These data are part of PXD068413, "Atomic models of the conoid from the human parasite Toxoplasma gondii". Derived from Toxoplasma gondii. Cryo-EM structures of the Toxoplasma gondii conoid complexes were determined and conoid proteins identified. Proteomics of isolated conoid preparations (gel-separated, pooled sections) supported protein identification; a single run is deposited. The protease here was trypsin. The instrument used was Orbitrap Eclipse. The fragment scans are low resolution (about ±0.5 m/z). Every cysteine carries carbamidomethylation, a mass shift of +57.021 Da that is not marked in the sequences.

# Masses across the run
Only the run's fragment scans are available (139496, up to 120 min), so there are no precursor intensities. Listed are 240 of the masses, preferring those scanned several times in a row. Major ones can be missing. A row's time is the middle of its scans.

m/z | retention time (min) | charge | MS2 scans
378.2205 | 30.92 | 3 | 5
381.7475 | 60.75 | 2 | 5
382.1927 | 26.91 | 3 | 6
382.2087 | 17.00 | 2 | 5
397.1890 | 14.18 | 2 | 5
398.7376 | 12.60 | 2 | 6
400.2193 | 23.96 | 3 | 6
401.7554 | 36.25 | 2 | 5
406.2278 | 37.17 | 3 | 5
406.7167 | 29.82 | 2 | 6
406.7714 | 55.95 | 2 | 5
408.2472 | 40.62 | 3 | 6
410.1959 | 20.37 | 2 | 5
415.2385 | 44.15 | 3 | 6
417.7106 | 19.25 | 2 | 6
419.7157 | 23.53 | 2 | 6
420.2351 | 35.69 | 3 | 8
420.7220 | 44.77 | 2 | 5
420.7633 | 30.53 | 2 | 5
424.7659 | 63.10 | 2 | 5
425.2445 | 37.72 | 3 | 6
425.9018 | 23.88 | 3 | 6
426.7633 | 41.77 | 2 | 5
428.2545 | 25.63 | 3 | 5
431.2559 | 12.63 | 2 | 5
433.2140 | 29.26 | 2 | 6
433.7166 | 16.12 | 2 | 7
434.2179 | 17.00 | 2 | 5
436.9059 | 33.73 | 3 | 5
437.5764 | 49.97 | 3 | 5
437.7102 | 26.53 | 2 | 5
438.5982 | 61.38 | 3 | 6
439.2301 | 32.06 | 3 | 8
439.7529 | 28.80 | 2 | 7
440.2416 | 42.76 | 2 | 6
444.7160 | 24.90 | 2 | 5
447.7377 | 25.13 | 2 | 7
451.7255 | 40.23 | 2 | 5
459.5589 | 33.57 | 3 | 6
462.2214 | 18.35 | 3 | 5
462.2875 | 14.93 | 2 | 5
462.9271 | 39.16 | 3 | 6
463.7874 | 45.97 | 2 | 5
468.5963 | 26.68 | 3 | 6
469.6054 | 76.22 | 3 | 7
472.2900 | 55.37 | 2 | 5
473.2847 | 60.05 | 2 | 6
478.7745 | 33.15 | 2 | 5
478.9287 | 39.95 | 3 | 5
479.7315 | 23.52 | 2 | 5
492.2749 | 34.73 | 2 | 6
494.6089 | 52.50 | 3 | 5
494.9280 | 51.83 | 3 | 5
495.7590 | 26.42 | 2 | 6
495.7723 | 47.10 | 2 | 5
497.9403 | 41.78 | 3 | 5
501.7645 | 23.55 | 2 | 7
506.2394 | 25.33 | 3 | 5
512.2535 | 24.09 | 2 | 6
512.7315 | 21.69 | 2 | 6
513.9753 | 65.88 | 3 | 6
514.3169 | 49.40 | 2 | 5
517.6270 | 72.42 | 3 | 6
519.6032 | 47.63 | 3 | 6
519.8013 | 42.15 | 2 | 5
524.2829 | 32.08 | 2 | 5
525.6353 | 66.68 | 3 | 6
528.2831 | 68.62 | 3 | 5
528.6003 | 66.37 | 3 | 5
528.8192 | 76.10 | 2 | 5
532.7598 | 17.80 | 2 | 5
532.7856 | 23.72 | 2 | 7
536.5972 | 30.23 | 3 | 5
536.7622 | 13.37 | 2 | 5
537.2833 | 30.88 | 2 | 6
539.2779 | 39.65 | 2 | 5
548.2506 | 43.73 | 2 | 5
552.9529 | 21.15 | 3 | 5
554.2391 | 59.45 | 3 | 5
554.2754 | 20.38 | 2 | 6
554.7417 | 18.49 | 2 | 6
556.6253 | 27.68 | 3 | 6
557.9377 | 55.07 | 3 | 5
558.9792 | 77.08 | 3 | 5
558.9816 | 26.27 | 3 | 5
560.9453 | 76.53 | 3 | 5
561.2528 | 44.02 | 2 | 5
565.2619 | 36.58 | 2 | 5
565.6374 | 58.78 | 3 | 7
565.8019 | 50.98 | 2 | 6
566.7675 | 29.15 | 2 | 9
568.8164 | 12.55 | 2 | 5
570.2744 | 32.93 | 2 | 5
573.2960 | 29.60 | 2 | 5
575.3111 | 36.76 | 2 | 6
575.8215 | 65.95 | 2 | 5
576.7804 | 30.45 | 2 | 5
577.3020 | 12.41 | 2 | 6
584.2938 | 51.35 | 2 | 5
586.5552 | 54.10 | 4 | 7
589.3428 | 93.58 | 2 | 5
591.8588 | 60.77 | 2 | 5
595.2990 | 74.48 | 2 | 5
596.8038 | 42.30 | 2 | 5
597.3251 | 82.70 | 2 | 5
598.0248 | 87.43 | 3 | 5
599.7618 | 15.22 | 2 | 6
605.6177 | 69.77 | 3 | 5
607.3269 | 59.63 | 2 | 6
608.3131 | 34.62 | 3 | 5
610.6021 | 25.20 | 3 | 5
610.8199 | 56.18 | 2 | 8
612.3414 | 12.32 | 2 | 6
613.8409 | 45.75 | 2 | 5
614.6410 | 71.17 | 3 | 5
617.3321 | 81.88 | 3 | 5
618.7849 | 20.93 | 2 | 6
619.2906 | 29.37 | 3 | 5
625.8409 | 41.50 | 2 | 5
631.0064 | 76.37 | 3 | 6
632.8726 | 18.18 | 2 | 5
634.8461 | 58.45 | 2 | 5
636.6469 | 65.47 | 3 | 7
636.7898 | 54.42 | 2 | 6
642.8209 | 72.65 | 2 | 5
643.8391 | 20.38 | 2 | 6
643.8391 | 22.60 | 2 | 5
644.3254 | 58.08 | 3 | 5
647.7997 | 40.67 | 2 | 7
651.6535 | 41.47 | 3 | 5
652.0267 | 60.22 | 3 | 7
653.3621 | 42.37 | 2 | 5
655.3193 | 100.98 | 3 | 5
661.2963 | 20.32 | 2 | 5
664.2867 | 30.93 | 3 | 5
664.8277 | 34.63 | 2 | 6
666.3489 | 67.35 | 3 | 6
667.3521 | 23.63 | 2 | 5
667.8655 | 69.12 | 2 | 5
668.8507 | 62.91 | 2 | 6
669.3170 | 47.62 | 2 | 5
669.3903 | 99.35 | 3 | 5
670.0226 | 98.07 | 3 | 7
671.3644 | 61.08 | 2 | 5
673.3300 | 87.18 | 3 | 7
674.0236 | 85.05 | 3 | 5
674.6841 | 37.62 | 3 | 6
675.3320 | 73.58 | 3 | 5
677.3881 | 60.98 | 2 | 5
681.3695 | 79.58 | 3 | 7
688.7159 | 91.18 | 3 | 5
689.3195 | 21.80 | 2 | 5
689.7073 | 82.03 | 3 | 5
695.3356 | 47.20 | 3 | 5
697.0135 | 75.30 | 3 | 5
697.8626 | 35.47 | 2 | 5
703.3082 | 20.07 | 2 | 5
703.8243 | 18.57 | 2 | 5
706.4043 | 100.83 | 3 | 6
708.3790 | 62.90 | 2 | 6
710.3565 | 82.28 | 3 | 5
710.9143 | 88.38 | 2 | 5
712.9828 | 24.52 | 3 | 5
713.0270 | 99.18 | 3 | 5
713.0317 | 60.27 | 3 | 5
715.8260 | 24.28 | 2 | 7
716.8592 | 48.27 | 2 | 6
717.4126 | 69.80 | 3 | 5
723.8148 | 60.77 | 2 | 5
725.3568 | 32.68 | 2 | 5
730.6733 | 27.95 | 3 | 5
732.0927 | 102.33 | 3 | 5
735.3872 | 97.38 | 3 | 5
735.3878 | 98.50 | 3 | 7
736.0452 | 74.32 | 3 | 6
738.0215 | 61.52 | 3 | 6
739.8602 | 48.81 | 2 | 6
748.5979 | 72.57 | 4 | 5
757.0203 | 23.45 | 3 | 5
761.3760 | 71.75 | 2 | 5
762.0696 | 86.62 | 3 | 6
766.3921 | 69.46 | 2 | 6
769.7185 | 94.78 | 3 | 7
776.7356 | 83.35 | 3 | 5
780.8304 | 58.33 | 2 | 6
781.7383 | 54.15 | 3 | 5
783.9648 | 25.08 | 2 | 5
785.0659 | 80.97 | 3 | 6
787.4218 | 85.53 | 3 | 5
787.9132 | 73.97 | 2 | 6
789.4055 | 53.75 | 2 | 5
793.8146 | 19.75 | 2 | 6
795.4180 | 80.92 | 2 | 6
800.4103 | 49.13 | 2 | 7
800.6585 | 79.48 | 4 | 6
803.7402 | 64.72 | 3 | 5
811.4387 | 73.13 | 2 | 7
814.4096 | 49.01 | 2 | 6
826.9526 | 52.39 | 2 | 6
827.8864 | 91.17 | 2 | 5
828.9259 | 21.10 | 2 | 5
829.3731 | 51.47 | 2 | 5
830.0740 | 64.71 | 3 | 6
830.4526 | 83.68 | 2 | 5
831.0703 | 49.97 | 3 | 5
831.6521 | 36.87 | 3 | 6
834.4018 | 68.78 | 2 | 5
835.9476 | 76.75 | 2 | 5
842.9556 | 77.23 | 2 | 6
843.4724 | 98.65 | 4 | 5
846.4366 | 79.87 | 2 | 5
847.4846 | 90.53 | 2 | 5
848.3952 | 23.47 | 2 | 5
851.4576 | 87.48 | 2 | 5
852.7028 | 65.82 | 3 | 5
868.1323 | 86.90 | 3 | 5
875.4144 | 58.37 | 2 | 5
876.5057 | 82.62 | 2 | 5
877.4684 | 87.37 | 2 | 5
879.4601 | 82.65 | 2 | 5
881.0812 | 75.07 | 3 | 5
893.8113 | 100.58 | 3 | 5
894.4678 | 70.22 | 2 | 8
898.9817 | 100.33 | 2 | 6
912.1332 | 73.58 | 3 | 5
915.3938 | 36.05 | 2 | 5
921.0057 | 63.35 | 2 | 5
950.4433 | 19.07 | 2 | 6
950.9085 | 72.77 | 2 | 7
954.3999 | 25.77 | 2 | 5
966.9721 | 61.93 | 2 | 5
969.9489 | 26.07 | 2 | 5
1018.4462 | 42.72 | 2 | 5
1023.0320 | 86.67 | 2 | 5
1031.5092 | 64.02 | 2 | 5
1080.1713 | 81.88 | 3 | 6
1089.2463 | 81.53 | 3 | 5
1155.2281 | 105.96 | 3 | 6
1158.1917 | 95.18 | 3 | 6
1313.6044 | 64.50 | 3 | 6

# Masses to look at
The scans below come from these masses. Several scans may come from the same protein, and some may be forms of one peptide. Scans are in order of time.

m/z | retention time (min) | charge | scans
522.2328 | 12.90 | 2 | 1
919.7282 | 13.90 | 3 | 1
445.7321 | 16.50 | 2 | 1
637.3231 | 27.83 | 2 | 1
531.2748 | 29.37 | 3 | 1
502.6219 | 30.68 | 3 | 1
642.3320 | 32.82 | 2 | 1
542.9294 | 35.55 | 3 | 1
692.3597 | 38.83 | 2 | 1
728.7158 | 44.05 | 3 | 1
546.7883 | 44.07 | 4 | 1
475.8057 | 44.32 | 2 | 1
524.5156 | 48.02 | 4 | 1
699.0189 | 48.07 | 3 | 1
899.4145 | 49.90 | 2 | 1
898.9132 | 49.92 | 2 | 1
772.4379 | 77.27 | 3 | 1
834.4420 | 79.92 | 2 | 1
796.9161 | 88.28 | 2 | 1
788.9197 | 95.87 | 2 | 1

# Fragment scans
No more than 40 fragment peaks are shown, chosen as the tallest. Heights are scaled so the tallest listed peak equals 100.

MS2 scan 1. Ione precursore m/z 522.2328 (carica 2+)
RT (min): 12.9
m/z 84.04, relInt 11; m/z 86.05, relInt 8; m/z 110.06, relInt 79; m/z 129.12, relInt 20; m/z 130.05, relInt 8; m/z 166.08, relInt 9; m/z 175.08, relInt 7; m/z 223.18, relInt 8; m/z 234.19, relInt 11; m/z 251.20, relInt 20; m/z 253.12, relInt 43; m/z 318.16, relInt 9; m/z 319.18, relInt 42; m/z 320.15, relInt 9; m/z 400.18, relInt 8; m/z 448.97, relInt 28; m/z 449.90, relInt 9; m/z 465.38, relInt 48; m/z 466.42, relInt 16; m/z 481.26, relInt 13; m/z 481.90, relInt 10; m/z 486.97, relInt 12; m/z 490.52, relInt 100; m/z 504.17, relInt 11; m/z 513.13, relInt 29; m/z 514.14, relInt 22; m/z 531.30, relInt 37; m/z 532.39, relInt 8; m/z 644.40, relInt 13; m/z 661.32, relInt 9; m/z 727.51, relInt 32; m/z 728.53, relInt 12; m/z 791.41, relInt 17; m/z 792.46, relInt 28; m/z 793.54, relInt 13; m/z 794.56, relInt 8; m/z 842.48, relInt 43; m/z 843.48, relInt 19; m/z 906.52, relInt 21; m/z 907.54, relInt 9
Fragment assignments: y1 at 175.08 | y3 at 319.18 | y5 at 531.30 | y6 at 644.40 | y7 at 791.41 | y8 at 906.52 | b2 at 253.12 | b3 at 400.18 | Imm-L/I at 86.05 | y5 isotope at 532.39 | y8 isotope at 907.54
Peptide candidates:
1. HDM(+15.99)LPDSGR 0.99
Source protein: Uncharacterized protein (TGME49_259610, S8F7D4)

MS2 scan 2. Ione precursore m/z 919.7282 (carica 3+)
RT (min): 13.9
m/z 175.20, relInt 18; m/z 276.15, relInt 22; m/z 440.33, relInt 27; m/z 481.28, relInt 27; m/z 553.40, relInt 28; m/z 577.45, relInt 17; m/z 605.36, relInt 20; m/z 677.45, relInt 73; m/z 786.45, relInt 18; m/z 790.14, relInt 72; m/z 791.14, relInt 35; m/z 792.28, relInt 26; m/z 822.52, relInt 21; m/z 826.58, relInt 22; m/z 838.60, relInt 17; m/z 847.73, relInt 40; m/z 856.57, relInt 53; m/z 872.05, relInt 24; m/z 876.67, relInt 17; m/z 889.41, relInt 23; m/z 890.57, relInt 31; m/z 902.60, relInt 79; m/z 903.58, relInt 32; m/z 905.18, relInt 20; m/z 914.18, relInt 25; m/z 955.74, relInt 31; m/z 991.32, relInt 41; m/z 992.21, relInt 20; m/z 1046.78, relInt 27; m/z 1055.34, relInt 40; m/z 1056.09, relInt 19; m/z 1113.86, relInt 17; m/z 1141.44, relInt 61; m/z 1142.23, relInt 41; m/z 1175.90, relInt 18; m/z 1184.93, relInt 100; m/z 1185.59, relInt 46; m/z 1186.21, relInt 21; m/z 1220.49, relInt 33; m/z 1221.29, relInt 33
Fragment assignments: y1 at 175.20 | y2 at 276.15 | y5 at 605.36 | y15++ at 847.73 | y17++ at 955.74 | y18++ at 991.32 | y19++ at 1055.34 | y22++ at 1184.93 | y23++ at 1220.49 | y25+++ at 872.05 | y15-H2O++ at 838.60 | y14++ or y22+++ at 790.14 | y16++ or b18++ at 905.18 | b23++ or y21++ at 1141.44 | y22-H2O++ or y22-NH3++ at 1175.90
Peptide candidates:
1. GSSSASGDQATDDSRKEEGATDEAETR 0.90
Source protein: Sporozoite protein with an altered thrombospondin repeat SPATR (TGME49_293900, A0A125YR89)

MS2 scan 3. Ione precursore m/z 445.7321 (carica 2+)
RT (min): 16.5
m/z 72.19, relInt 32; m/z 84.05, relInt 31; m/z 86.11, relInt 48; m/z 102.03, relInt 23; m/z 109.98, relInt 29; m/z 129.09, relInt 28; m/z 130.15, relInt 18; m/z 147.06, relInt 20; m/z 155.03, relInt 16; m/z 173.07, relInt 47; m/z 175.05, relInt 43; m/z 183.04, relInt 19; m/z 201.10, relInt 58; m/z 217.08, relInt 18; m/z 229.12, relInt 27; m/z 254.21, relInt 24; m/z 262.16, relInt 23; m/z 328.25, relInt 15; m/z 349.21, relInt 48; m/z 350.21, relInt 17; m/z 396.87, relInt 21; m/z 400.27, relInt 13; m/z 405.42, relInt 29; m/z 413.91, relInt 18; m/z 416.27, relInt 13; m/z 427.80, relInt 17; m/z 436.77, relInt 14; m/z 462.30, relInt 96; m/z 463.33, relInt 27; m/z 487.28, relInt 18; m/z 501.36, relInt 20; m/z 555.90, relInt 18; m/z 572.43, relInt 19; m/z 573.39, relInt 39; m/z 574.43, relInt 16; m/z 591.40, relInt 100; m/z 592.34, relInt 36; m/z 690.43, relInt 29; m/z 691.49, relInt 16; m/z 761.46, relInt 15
Fragment assignments: y1 at 175.05 | y2 at 262.16 | y3 at 349.21 | y4 at 462.30 | y5 at 591.40 | y6 at 690.43 | y7 at 761.46 | b2 at 201.10 | b2-H2O at 183.04 | a1 at 102.03 | a2 at 173.07 | prec-H2O++ at 436.77 | Imm-V at 72.19 | Imm-L/I at 86.11 | y4 isotope at 463.33 | y5 isotope at 592.34 | y6 isotope at 691.49
Peptide candidates:
1. EAVELSSR 0.99
Source protein: Uncharacterized protein (TGME49_259610, S8F7D4)

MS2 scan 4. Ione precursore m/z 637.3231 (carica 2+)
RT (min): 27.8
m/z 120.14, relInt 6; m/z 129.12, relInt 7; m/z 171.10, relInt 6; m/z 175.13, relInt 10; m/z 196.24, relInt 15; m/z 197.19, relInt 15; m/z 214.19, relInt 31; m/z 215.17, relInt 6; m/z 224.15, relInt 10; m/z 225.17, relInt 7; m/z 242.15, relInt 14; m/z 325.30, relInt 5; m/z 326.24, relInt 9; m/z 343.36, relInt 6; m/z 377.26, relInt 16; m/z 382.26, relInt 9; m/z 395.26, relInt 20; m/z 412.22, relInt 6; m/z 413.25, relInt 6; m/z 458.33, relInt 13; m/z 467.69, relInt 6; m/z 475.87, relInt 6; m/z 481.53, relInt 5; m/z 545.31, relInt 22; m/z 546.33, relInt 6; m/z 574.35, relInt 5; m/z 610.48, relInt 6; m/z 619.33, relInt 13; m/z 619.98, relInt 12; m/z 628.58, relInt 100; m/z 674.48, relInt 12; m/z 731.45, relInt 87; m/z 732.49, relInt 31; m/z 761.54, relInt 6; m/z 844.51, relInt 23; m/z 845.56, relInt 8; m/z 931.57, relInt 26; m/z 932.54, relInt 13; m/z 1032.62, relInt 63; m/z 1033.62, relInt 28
Fragment assignments: y1 at 175.13 | y4 at 458.33 | y5 at 545.31 | y6 at 674.48 | y7 at 731.45 | y8 at 844.51 | y9 at 931.57 | y10 at 1032.62 | b2 at 242.15 | b3 at 343.36 | b2-H2O at 224.15 | b3-H2O at 325.30 | b3-NH3 at 326.24 | b4-H2O at 412.22 | a2 at 214.19 | prec-H2O++ at 628.58 | y5 isotope at 546.33 | y7 isotope at 732.49 | y9 isotope at 932.54 | y10 isotope at 1033.62
Peptide candidates:
1. QLTSLGESGPER 0.99
Source protein: Uncharacterized protein (TGME49_259610, S8F7D4)

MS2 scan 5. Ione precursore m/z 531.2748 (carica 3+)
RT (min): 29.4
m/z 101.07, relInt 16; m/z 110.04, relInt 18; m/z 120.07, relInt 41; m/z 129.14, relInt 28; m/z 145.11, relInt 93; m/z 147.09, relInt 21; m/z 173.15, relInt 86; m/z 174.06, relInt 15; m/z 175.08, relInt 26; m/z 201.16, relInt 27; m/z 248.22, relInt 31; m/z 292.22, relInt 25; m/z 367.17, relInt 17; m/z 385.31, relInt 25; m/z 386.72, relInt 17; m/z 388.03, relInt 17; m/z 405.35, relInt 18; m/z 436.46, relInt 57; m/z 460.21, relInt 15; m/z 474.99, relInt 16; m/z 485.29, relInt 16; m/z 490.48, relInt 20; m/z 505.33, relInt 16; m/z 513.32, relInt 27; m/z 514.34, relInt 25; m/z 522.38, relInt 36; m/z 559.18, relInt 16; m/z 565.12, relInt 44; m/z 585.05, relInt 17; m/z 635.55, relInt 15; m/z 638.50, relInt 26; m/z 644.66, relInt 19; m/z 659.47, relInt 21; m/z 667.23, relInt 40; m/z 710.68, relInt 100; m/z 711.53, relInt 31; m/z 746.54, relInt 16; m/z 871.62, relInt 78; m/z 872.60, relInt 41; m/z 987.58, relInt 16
Fragment assignments: y1 at 175.08 | y6 at 659.47 | y7++ at 388.03 | y8 at 871.62 | y8++ at 436.46 | y11++ at 565.12 | y12++ at 638.50 | y13++ at 667.23 | y14++ at 710.68 | b2 at 173.15 | y5-H2O at 513.32 | b11-H2O++ at 522.38 | a2 at 145.11 | Imm-F at 120.07 | y8 isotope at 872.60
Peptide candidates:
1. TASGFAADPDKSAVVR 0.99
Source protein: Sporozoite protein with an altered thrombospondin repeat SPATR (TGME49_293900, A0A125YR89)

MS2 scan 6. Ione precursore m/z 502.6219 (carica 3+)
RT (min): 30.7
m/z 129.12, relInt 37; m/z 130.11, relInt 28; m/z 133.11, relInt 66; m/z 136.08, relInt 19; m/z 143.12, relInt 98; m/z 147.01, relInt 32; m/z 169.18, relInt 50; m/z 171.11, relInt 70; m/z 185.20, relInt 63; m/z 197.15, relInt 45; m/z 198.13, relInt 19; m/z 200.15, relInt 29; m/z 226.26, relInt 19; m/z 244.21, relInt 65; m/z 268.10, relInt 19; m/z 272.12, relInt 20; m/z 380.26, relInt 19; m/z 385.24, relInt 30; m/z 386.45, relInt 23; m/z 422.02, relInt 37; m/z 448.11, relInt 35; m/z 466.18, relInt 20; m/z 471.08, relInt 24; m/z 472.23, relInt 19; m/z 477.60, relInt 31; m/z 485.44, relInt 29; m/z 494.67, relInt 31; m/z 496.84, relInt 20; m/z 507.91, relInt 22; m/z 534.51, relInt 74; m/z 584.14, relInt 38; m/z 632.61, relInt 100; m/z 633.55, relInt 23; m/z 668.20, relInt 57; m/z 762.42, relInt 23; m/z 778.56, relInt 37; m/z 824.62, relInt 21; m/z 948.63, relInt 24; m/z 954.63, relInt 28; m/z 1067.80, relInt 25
Fragment assignments: y1 at 147.01 | y2 at 244.21 | y8 at 954.63 | y8++ at 477.60 | y9 at 1067.80 | y9++ at 534.51 | y10++ at 584.14 | y11++ at 632.61 | y11+++ at 422.02 | y12++ at 668.20 | b2 at 171.11 | y1-H2O at 129.12 | y2-H2O at 226.26 | a2 at 143.12
Peptide candidates:
1. AVAPVLAQRPEEPK as its M+1 isotope 0.99
Source protein: Uncharacterized protein (TGME49_259610, S8F7D4)

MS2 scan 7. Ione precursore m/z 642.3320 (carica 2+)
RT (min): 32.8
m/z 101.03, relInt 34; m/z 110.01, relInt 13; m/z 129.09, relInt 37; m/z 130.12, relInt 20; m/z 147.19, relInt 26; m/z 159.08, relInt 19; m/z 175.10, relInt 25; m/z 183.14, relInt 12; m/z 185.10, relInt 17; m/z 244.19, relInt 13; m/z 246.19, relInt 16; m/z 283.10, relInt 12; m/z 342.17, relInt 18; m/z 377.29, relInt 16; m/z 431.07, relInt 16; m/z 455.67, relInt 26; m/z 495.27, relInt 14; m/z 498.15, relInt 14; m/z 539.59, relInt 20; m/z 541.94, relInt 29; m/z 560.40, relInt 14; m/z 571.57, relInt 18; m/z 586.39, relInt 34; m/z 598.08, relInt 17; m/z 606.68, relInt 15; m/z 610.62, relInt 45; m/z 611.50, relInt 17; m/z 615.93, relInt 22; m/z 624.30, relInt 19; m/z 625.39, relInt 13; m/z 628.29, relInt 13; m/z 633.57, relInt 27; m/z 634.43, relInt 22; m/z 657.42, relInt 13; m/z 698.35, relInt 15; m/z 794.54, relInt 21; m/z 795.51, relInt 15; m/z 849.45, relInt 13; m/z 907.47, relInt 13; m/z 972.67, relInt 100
Fragment assignments: y1 at 147.19 | y2 at 246.19 | y5 at 586.39 | y6 at 657.42 | y7 at 794.54 | y8 at 907.47 | y10++ at 571.57 | b4 at 377.29 | b7 at 698.35 | y1-H2O at 129.09 | prec-H2O++ at 633.57 | Imm-H at 110.01 | Imm-W at 159.08
Peptide candidates:
1. AAM(+15.99)SLHAPGWVK 0.99
Source protein: Sporozoite protein with an altered thrombospondin repeat SPATR (TGME49_293900, A0A125YR89)

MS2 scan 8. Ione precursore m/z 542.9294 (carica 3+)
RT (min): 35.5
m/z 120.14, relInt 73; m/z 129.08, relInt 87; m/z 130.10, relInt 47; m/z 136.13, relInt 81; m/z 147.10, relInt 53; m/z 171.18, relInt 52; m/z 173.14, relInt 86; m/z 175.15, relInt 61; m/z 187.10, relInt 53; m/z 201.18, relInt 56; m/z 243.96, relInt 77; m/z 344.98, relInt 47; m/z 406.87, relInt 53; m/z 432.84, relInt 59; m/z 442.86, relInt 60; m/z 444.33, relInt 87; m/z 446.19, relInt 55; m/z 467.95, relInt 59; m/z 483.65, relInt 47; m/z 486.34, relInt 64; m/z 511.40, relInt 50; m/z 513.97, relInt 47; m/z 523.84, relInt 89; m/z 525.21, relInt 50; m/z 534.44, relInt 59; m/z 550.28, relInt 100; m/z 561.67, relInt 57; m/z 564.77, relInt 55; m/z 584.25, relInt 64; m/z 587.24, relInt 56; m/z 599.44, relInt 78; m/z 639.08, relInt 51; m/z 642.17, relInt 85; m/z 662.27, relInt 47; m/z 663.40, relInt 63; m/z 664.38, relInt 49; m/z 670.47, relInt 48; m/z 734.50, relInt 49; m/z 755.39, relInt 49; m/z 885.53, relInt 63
Fragment assignments: no assignments
Peptide candidates: unidentified

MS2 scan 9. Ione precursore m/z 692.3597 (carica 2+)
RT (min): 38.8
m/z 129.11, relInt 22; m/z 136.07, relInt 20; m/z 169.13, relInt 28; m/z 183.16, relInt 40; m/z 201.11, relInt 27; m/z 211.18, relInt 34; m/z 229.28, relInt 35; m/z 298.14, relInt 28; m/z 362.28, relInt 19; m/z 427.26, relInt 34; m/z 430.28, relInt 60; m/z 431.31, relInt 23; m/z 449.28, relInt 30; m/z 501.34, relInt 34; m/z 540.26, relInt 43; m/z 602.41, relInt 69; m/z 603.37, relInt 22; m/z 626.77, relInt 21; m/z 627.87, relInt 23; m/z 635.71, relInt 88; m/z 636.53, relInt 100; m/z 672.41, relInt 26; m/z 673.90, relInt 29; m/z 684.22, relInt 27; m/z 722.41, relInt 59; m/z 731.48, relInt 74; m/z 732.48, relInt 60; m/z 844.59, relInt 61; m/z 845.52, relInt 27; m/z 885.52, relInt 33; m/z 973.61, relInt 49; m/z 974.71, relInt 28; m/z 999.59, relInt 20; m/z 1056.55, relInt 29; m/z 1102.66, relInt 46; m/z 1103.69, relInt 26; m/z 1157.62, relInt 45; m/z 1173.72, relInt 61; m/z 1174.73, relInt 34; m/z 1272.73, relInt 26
Fragment assignments: y4 at 430.28 | y5 at 501.34 | y6 at 602.41 | y7 at 731.48 | y8 at 844.59 | y9 at 973.61 | y10 at 1102.66 | y11 at 1173.72 | b2 at 211.18 | b5 at 540.26 | a2 at 183.16 | prec-NH3++ at 684.22 | y4 isotope at 431.31 | y6 isotope at 603.37 | y8 isotope at 845.52 | y9 isotope at 974.71 | y10 isotope at 1103.69 | y11 isotope at 1174.73
Peptide candidates:
1. LPAEELETAPASR 0.99
Source protein: Sporozoite protein with an altered thrombospondin repeat SPATR (TGME49_293900, A0A125YR89)

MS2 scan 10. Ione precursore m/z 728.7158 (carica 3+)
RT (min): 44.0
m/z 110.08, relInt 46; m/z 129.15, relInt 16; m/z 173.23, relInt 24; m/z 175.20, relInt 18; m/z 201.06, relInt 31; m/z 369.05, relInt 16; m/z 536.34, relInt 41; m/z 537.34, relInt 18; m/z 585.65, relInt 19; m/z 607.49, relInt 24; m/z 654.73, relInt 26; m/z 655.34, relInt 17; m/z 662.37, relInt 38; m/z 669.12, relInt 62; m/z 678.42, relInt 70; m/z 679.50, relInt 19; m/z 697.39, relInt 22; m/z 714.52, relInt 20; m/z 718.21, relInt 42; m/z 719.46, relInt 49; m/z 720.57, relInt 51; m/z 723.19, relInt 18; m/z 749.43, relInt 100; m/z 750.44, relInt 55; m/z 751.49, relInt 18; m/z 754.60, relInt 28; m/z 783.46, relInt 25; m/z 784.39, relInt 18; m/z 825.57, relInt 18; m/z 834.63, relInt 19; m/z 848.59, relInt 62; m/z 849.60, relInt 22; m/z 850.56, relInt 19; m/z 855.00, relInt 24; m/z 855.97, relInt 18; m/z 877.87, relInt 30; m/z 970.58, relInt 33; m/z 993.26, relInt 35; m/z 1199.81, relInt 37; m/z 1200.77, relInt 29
Fragment assignments: y1 at 175.20 | y4 at 536.34 | y5 at 607.49 | y6 at 678.42 | y7 at 749.43 | y8 at 848.59 | y13++ at 719.46 | y14++ at 783.46 | y16++ at 877.87 | y16+++ at 585.65 | y18+++ at 662.37 | b2 at 201.06 | b11 at 1199.81 | b12++ at 669.12 | b13++ at 718.21 | a2 at 173.23 | prec-H2O+++ at 723.19 | Imm-H at 110.08 | y4 isotope at 537.34 | y6 isotope at 679.50 | y7 isotope at 750.44 | y8 isotope at 849.60 | b11 isotope at 1200.77
Peptide candidates:
1. AETESTKPELLHVAAAPTYR 0.99
Source protein: Uncharacterized protein (TGME49_259610, S8F7D4)

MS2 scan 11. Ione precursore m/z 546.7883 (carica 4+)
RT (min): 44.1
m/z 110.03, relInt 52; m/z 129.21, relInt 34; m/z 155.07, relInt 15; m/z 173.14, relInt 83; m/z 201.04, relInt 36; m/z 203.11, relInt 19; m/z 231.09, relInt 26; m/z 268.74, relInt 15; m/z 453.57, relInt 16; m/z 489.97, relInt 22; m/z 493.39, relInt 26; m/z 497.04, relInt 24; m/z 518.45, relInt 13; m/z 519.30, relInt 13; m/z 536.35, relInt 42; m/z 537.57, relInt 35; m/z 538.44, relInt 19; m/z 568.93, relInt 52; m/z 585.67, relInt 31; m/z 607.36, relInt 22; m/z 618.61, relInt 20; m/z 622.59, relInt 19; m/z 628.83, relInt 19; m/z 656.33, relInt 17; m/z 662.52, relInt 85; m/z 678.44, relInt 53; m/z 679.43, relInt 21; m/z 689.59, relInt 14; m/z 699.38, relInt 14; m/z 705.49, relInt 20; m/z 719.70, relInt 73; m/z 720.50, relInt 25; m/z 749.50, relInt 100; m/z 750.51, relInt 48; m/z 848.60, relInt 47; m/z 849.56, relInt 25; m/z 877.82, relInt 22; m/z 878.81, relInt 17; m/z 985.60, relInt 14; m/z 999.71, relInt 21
The same neutral mass as scan 10, at another charge and at about the same time. Recurring here: that scan's y4, y5, y6, y7, y8, y13++, y16++ and y16+++.
Fragment assignments: y4 at 536.35 | y4++ at 268.74 | y5 at 607.36 | y6 at 678.44 | y7 at 749.50 | y8 at 848.60 | y9 at 985.60 | y9++ at 493.39 | y13++ at 719.70 | y16++ at 877.82 | y16+++ at 585.67 | y19+++ at 705.49 | b2 at 201.04 | a2 at 173.14 | Imm-H at 110.03 | y6 isotope at 679.43 | y7 isotope at 750.51 | y8 isotope at 849.56
Peptide candidates:
1. AETESTKPELLHVAAAPTYR 0.99
Source protein: Uncharacterized protein (TGME49_259610, S8F7D4)

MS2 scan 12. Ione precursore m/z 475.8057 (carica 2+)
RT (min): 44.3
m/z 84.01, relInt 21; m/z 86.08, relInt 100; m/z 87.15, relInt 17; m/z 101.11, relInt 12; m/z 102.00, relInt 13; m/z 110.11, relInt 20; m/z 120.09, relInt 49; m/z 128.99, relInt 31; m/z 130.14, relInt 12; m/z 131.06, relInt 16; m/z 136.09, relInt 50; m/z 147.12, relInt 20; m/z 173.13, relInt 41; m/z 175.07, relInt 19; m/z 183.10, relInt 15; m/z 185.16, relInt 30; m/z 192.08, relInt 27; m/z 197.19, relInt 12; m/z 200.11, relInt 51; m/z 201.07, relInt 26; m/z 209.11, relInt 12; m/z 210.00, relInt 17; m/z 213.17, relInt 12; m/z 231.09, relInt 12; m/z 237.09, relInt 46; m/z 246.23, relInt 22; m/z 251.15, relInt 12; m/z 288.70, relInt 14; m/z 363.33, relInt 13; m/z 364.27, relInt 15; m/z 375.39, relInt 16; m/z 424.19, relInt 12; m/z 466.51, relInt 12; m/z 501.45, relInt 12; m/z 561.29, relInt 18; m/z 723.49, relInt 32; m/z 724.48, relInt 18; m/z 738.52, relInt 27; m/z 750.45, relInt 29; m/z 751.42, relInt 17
Fragment assignments: no assignments
Peptide candidates: unassigned

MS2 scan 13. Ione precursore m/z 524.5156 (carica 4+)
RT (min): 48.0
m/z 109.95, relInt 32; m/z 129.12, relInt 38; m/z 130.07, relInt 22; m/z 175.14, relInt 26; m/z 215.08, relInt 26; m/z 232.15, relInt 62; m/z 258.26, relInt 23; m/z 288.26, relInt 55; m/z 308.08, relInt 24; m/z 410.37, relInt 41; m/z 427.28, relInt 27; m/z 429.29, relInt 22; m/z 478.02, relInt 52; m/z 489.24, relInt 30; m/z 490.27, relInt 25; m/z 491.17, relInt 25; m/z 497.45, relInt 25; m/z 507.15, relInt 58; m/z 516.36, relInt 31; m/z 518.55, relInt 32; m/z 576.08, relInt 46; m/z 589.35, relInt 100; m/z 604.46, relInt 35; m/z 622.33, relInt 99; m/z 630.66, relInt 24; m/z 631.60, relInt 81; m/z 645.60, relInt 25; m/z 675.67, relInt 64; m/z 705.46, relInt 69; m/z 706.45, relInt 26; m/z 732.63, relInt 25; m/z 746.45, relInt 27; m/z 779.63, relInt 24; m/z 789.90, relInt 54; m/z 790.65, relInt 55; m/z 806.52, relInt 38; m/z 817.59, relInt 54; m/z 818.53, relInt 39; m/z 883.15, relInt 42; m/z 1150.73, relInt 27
Fragment assignments: y1 at 175.14 | y2 at 288.26 | y6 at 746.45 | y7 at 817.59 | y8++ at 478.02 | y10 at 1150.73 | y10++ at 576.08 | y13++ at 732.63 | y15++ at 883.15 | y15+++ at 589.35 | y16+++ at 622.33 | b2 at 232.15 | y11+++ or b11+++ at 427.28 | y4 or y9-H2O++ at 518.55 | b12++ or y17+++ at 675.67
Peptide candidates:
1. ACVWDGKQPVHAEVTELR 0.99
Source protein: Sporozoite protein with an altered thrombospondin repeat SPATR (TGME49_293900, A0A125YR89)

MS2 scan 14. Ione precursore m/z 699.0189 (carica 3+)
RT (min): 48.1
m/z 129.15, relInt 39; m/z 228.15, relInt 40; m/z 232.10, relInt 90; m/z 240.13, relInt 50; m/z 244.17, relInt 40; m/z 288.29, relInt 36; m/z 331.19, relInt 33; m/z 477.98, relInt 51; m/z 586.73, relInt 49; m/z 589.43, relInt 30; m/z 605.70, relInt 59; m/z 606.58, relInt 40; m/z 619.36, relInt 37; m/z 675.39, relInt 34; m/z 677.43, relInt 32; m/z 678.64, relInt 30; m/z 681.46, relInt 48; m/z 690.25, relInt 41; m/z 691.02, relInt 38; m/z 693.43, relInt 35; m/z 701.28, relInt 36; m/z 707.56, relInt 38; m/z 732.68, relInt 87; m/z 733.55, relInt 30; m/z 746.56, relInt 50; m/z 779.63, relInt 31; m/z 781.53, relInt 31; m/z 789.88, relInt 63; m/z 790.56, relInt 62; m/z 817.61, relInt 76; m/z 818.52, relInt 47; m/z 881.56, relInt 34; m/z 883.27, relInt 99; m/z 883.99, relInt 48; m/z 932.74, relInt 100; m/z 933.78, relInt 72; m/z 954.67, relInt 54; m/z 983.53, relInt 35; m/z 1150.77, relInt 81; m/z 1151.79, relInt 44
The same neutral mass as scan 13, at another charge and at about the same time. Shared peaks include that scan's y2, y6, y7, y10, y13++, y15++ and y15+++.
Fragment assignments: y2 at 288.29 | y6 at 746.56 | y7 at 817.61 | y8 at 954.67 | y10 at 1150.77 | y13++ at 732.68 | y15++ at 883.27 | y15+++ at 589.43 | y16++ at 932.74 | b3 at 331.19 | b12++ at 675.39 | prec-H2O+++ at 693.43 | y7 isotope at 818.52 | y10 isotope at 1151.79
Peptide candidates:
1. ACVWDGKQPVHAEVTELR 0.99
Source protein: Sporozoite protein with an altered thrombospondin repeat SPATR (TGME49_293900, A0A125YR89)

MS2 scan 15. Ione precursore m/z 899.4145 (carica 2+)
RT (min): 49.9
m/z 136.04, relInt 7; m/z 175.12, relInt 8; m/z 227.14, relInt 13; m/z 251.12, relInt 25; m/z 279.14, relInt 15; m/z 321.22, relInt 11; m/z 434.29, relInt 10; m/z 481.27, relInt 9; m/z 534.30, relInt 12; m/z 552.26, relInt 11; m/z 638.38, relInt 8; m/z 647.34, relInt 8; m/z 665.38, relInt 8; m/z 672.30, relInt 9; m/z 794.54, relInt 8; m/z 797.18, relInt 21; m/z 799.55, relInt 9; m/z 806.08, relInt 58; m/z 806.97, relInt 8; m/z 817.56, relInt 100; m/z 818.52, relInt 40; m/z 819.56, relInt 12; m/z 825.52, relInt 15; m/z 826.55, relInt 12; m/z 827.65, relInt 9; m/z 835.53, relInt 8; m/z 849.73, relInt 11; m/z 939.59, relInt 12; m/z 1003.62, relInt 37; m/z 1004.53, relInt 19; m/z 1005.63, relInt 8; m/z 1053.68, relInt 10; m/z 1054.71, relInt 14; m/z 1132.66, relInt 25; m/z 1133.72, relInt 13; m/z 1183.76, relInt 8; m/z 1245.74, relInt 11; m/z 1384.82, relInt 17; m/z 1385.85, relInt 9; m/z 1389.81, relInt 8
Fragment assignments: y3 at 321.22 | y4 at 434.29 | y8 at 817.56 | y10 at 1003.62 | y11 at 1132.66 | y12 at 1245.74 | y14 at 1389.81 | b2 at 279.14 | b5 at 552.26 | b6 at 665.38 | b7 at 794.54 | y8-H2O at 799.55 | b5-H2O at 534.30 | b6-H2O at 647.34 | a2 at 251.12 | Imm-Y at 136.04 | y8 isotope at 818.52 | y10 isotope at 1004.53 | y11 isotope at 1133.72
Peptide candidates:
1. DYEGSLEGEPGTQLSSK as its M+1 isotope 0.99
Source protein: Uncharacterized protein (TGME49_259610, S8F7D4)

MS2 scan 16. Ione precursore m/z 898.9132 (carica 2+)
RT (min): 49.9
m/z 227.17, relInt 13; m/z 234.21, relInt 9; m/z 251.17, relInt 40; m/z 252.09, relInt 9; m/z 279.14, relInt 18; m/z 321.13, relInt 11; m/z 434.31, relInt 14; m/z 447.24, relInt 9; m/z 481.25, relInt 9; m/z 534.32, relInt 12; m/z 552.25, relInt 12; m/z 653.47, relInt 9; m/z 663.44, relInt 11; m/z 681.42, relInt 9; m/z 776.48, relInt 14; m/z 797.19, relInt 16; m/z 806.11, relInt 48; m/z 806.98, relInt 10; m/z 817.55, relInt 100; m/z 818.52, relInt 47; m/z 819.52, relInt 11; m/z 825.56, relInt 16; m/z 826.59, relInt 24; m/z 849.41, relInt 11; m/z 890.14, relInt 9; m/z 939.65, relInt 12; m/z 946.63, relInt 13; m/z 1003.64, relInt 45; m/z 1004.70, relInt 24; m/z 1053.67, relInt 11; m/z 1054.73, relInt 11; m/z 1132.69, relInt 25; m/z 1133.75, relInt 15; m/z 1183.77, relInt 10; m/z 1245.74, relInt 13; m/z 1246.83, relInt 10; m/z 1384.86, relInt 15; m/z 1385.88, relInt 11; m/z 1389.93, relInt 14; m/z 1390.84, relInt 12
Fragment assignments: y2 at 234.21 | y3 at 321.13 | y4 at 434.31 | y6 at 663.44 | y8 at 817.55 | y9 at 946.63 | y10 at 1003.64 | y11 at 1132.69 | y12 at 1245.74 | b2 at 279.14 | b5 at 552.25 | b4-H2O at 447.24 | b5-H2O at 534.32 | b7-H2O at 776.48 | a2 at 251.17 | prec-H2O++ at 890.14 | y8 isotope at 818.52 | y10 isotope at 1004.70 | y11 isotope at 1133.75 | y12 isotope at 1246.83
Peptide candidates:
1. DYEGSLEGEPGTQLSSK 0.99
Source protein: Uncharacterized protein (TGME49_259610, S8F7D4)

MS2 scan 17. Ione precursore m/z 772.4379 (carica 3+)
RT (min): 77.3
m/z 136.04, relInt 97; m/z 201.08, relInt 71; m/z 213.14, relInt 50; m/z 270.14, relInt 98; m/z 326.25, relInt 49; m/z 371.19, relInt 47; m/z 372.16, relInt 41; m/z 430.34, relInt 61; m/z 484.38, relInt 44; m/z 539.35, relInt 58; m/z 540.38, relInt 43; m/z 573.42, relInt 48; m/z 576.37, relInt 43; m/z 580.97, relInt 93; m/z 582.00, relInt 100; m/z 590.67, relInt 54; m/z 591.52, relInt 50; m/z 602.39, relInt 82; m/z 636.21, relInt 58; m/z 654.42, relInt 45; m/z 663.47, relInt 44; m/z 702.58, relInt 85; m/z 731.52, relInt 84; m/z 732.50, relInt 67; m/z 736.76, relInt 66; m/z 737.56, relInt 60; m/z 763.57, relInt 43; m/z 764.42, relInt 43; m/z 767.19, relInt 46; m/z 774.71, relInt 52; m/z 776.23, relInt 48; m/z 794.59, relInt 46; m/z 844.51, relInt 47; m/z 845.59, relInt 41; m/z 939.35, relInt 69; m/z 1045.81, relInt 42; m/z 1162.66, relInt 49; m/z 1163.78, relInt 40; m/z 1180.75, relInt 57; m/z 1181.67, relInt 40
Compared with scan 9, this peptide measures about 931.59 Da heavier. Shared peaks include that scan's y4, y6, y7 and y8.
Fragment assignments: y4 at 430.34 | y6 at 602.39 | y7 at 731.52 | y8 at 844.51 | y12++ at 636.21 | y16+++ at 580.97 | y17++ at 939.35 | b2 at 213.14 | b3 at 326.25 | b5 at 576.37 | b9 at 1045.81 | b13++ at 736.76
Peptide candidates:
1. VLLLHLDKLPAEELETAPASR 0.90
Source protein: Sporozoite protein with an altered thrombospondin repeat SPATR (TGME49_293900, A0A125YR89)

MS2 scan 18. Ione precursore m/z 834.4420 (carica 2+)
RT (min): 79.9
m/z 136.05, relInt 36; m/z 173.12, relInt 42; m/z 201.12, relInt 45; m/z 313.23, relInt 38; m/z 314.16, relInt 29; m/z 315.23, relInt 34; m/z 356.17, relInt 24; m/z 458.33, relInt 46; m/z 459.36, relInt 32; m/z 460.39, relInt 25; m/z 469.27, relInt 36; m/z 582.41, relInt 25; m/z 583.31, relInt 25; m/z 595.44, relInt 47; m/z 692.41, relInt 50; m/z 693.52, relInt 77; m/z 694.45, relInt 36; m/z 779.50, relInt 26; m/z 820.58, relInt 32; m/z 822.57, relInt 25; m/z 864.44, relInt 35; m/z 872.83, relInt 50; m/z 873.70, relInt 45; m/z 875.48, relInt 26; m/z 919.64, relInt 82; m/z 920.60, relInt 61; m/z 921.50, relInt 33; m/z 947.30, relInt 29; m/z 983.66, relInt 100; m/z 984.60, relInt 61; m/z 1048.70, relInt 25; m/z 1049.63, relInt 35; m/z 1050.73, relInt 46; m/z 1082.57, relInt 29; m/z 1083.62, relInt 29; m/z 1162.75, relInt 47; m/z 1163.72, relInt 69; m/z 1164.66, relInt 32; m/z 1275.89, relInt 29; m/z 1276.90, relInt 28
Fragment assignments: y5 at 595.44 | y7 at 779.50 | y9 at 983.66 | y10 at 1082.57 | b2 at 201.12 | b14 at 1275.89 | a2 at 173.12 | y9 isotope at 984.60 | b14 isotope at 1276.90
Peptide candidates:
1. TVASGGLVGM(+15.99)LATTAFR 0.90
Source protein: Uncharacterized protein (TGME49_259610, S8F7D4)

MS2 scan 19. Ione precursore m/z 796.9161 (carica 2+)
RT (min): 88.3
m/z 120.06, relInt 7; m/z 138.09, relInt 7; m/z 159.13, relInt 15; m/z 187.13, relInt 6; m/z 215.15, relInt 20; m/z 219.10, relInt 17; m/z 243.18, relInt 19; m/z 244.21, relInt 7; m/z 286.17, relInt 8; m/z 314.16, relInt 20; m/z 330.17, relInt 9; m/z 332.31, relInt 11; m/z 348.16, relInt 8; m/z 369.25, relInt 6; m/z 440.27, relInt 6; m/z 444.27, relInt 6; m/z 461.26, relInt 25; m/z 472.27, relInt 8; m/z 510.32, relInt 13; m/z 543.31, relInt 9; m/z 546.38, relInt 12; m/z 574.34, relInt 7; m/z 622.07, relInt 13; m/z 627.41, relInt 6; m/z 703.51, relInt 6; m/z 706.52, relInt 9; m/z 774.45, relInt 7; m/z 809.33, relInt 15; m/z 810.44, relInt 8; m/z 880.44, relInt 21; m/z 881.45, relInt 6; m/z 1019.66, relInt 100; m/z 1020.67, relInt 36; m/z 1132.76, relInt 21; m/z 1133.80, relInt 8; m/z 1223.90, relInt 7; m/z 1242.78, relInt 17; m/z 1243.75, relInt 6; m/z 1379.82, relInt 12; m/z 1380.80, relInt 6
Fragment assignments: y6 at 706.52 | y9 at 1019.66 | y9++ at 510.32 | y10 at 1132.76 | b2 at 243.18 | b3 at 314.16 | b4 at 461.26 | b5 at 574.34 | b4-NH3 at 444.27 | a2 at 215.15 | a3 at 286.17 | a5 at 546.38 | Imm-F at 120.06 | y9 isotope at 1020.67 | y10 isotope at 1133.80
Peptide candidates:
1. LEAM(+15.99)LPTDLAEFVK 0.90
Source protein: Sporozoite protein with an altered thrombospondin repeat SPATR (TGME49_293900, A0A125YR89)

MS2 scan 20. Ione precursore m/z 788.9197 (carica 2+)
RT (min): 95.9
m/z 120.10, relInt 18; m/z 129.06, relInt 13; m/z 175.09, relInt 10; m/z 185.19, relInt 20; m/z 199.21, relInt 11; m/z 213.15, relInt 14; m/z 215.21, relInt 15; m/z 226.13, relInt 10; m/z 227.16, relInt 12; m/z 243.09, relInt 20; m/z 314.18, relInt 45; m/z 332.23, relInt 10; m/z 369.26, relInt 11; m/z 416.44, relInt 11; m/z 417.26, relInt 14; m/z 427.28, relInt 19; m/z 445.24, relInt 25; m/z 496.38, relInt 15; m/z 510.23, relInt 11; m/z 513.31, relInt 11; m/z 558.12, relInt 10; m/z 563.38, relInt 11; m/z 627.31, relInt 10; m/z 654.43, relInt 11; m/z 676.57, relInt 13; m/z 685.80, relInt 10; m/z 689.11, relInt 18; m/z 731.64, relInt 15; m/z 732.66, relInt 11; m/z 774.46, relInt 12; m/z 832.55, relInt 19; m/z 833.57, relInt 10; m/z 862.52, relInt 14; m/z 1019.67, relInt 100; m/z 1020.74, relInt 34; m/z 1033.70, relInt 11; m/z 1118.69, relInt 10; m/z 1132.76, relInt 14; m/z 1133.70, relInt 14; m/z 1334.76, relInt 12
Compared with scan 19, the neutral mass is about 15.99 Da lighter. Recurring here: that scan's b2, b3, y9, y9++ and y10. Moved by the same mass: that scan's b4 to 445.24.
Fragment assignments: y9 at 1019.67 | y9++ at 510.23 | y10 at 1132.76 | y12 at 1334.76 | b2 at 243.09 | b3 at 314.18 | b4 at 445.24 | y1-H2O at 129.06 | b4-H2O at 427.28 | a2 at 215.21 | a4 at 417.26 | a6 at 627.31 | b5 or y10-H2O++ at 558.12 | Imm-F at 120.10 | y9 isotope at 1020.74
Peptide candidates:
1. LEAMLPTDLAEFVK 0.90
Source protein: Sporozoite protein with an altered thrombospondin repeat SPATR (TGME49_293900, A0A125YR89)

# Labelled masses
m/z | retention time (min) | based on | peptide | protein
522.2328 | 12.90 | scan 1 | HDM(+15.99)LPDSGR | Uncharacterized protein (S8F7D4)
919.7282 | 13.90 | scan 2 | GSSSASGDQATDDSRKEEGATDEAETR | Sporozoite protein with an altered thrombospondin repeat SPATR (A0A125YR89)
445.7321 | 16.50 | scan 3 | EAVELSSR | Uncharacterized protein (S8F7D4)
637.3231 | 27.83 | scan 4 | QLTSLGESGPER | Uncharacterized protein (S8F7D4)
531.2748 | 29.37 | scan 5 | TASGFAADPDKSAVVR | Sporozoite protein with an altered thrombospondin repeat SPATR (A0A125YR89)
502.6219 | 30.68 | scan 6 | AVAPVLAQRPEEPK as its M+1 isotope | Uncharacterized protein (S8F7D4)
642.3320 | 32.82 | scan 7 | AAM(+15.99)SLHAPGWVK | Sporozoite protein with an altered thrombospondin repeat SPATR (A0A125YR89)
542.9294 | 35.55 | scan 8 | unlabelled | -
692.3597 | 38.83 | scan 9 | LPAEELETAPASR | Sporozoite protein with an altered thrombospondin repeat SPATR (A0A125YR89)
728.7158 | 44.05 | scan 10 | AETESTKPELLHVAAAPTYR | Uncharacterized protein (S8F7D4)
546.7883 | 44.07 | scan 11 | AETESTKPELLHVAAAPTYR | Uncharacterized protein (S8F7D4)
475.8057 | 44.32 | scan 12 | unlabelled | -
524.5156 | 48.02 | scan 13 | ACVWDGKQPVHAEVTELR | Sporozoite protein with an altered thrombospondin repeat SPATR (A0A125YR89)
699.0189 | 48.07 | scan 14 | ACVWDGKQPVHAEVTELR | Sporozoite protein with an altered thrombospondin repeat SPATR (A0A125YR89)
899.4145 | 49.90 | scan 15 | DYEGSLEGEPGTQLSSK as its M+1 isotope | Uncharacterized protein (S8F7D4)
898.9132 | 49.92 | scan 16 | DYEGSLEGEPGTQLSSK | Uncharacterized protein (S8F7D4)
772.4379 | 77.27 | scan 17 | VLLLHLDKLPAEELETAPASR | Sporozoite protein with an altered thrombospondin repeat SPATR (A0A125YR89)
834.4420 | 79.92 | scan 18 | TVASGGLVGM(+15.99)LATTAFR | Uncharacterized protein (S8F7D4)
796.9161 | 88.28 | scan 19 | LEAM(+15.99)LPTDLAEFVK | Sporozoite protein with an altered thrombospondin repeat SPATR (A0A125YR89)
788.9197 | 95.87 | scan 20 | LEAMLPTDLAEFVK | Sporozoite protein with an altered thrombospondin repeat SPATR (A0A125YR89)

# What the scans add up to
- Scans 1, 3, 4, 6, 10, 11, 15, 16 and 18: 7 peptides of Uncharacterized protein (TGME49_259610, S8F7D4). These scans cover residues 20-27, 54-70, 145-153, 158-171, 191-202, 208-224 and 260-279 of its 323 residues.
- Scans 2, 5, 7, 9, 13, 14, 17, 19 and 20: 7 peptides of Sporozoite protein with an altered thrombospondin repeat SPATR (TGME49_293900, A0A125YR89). These scans cover residues 193-208, 291-311, 334-374, 379-390 and 510-527 of its 534 residues.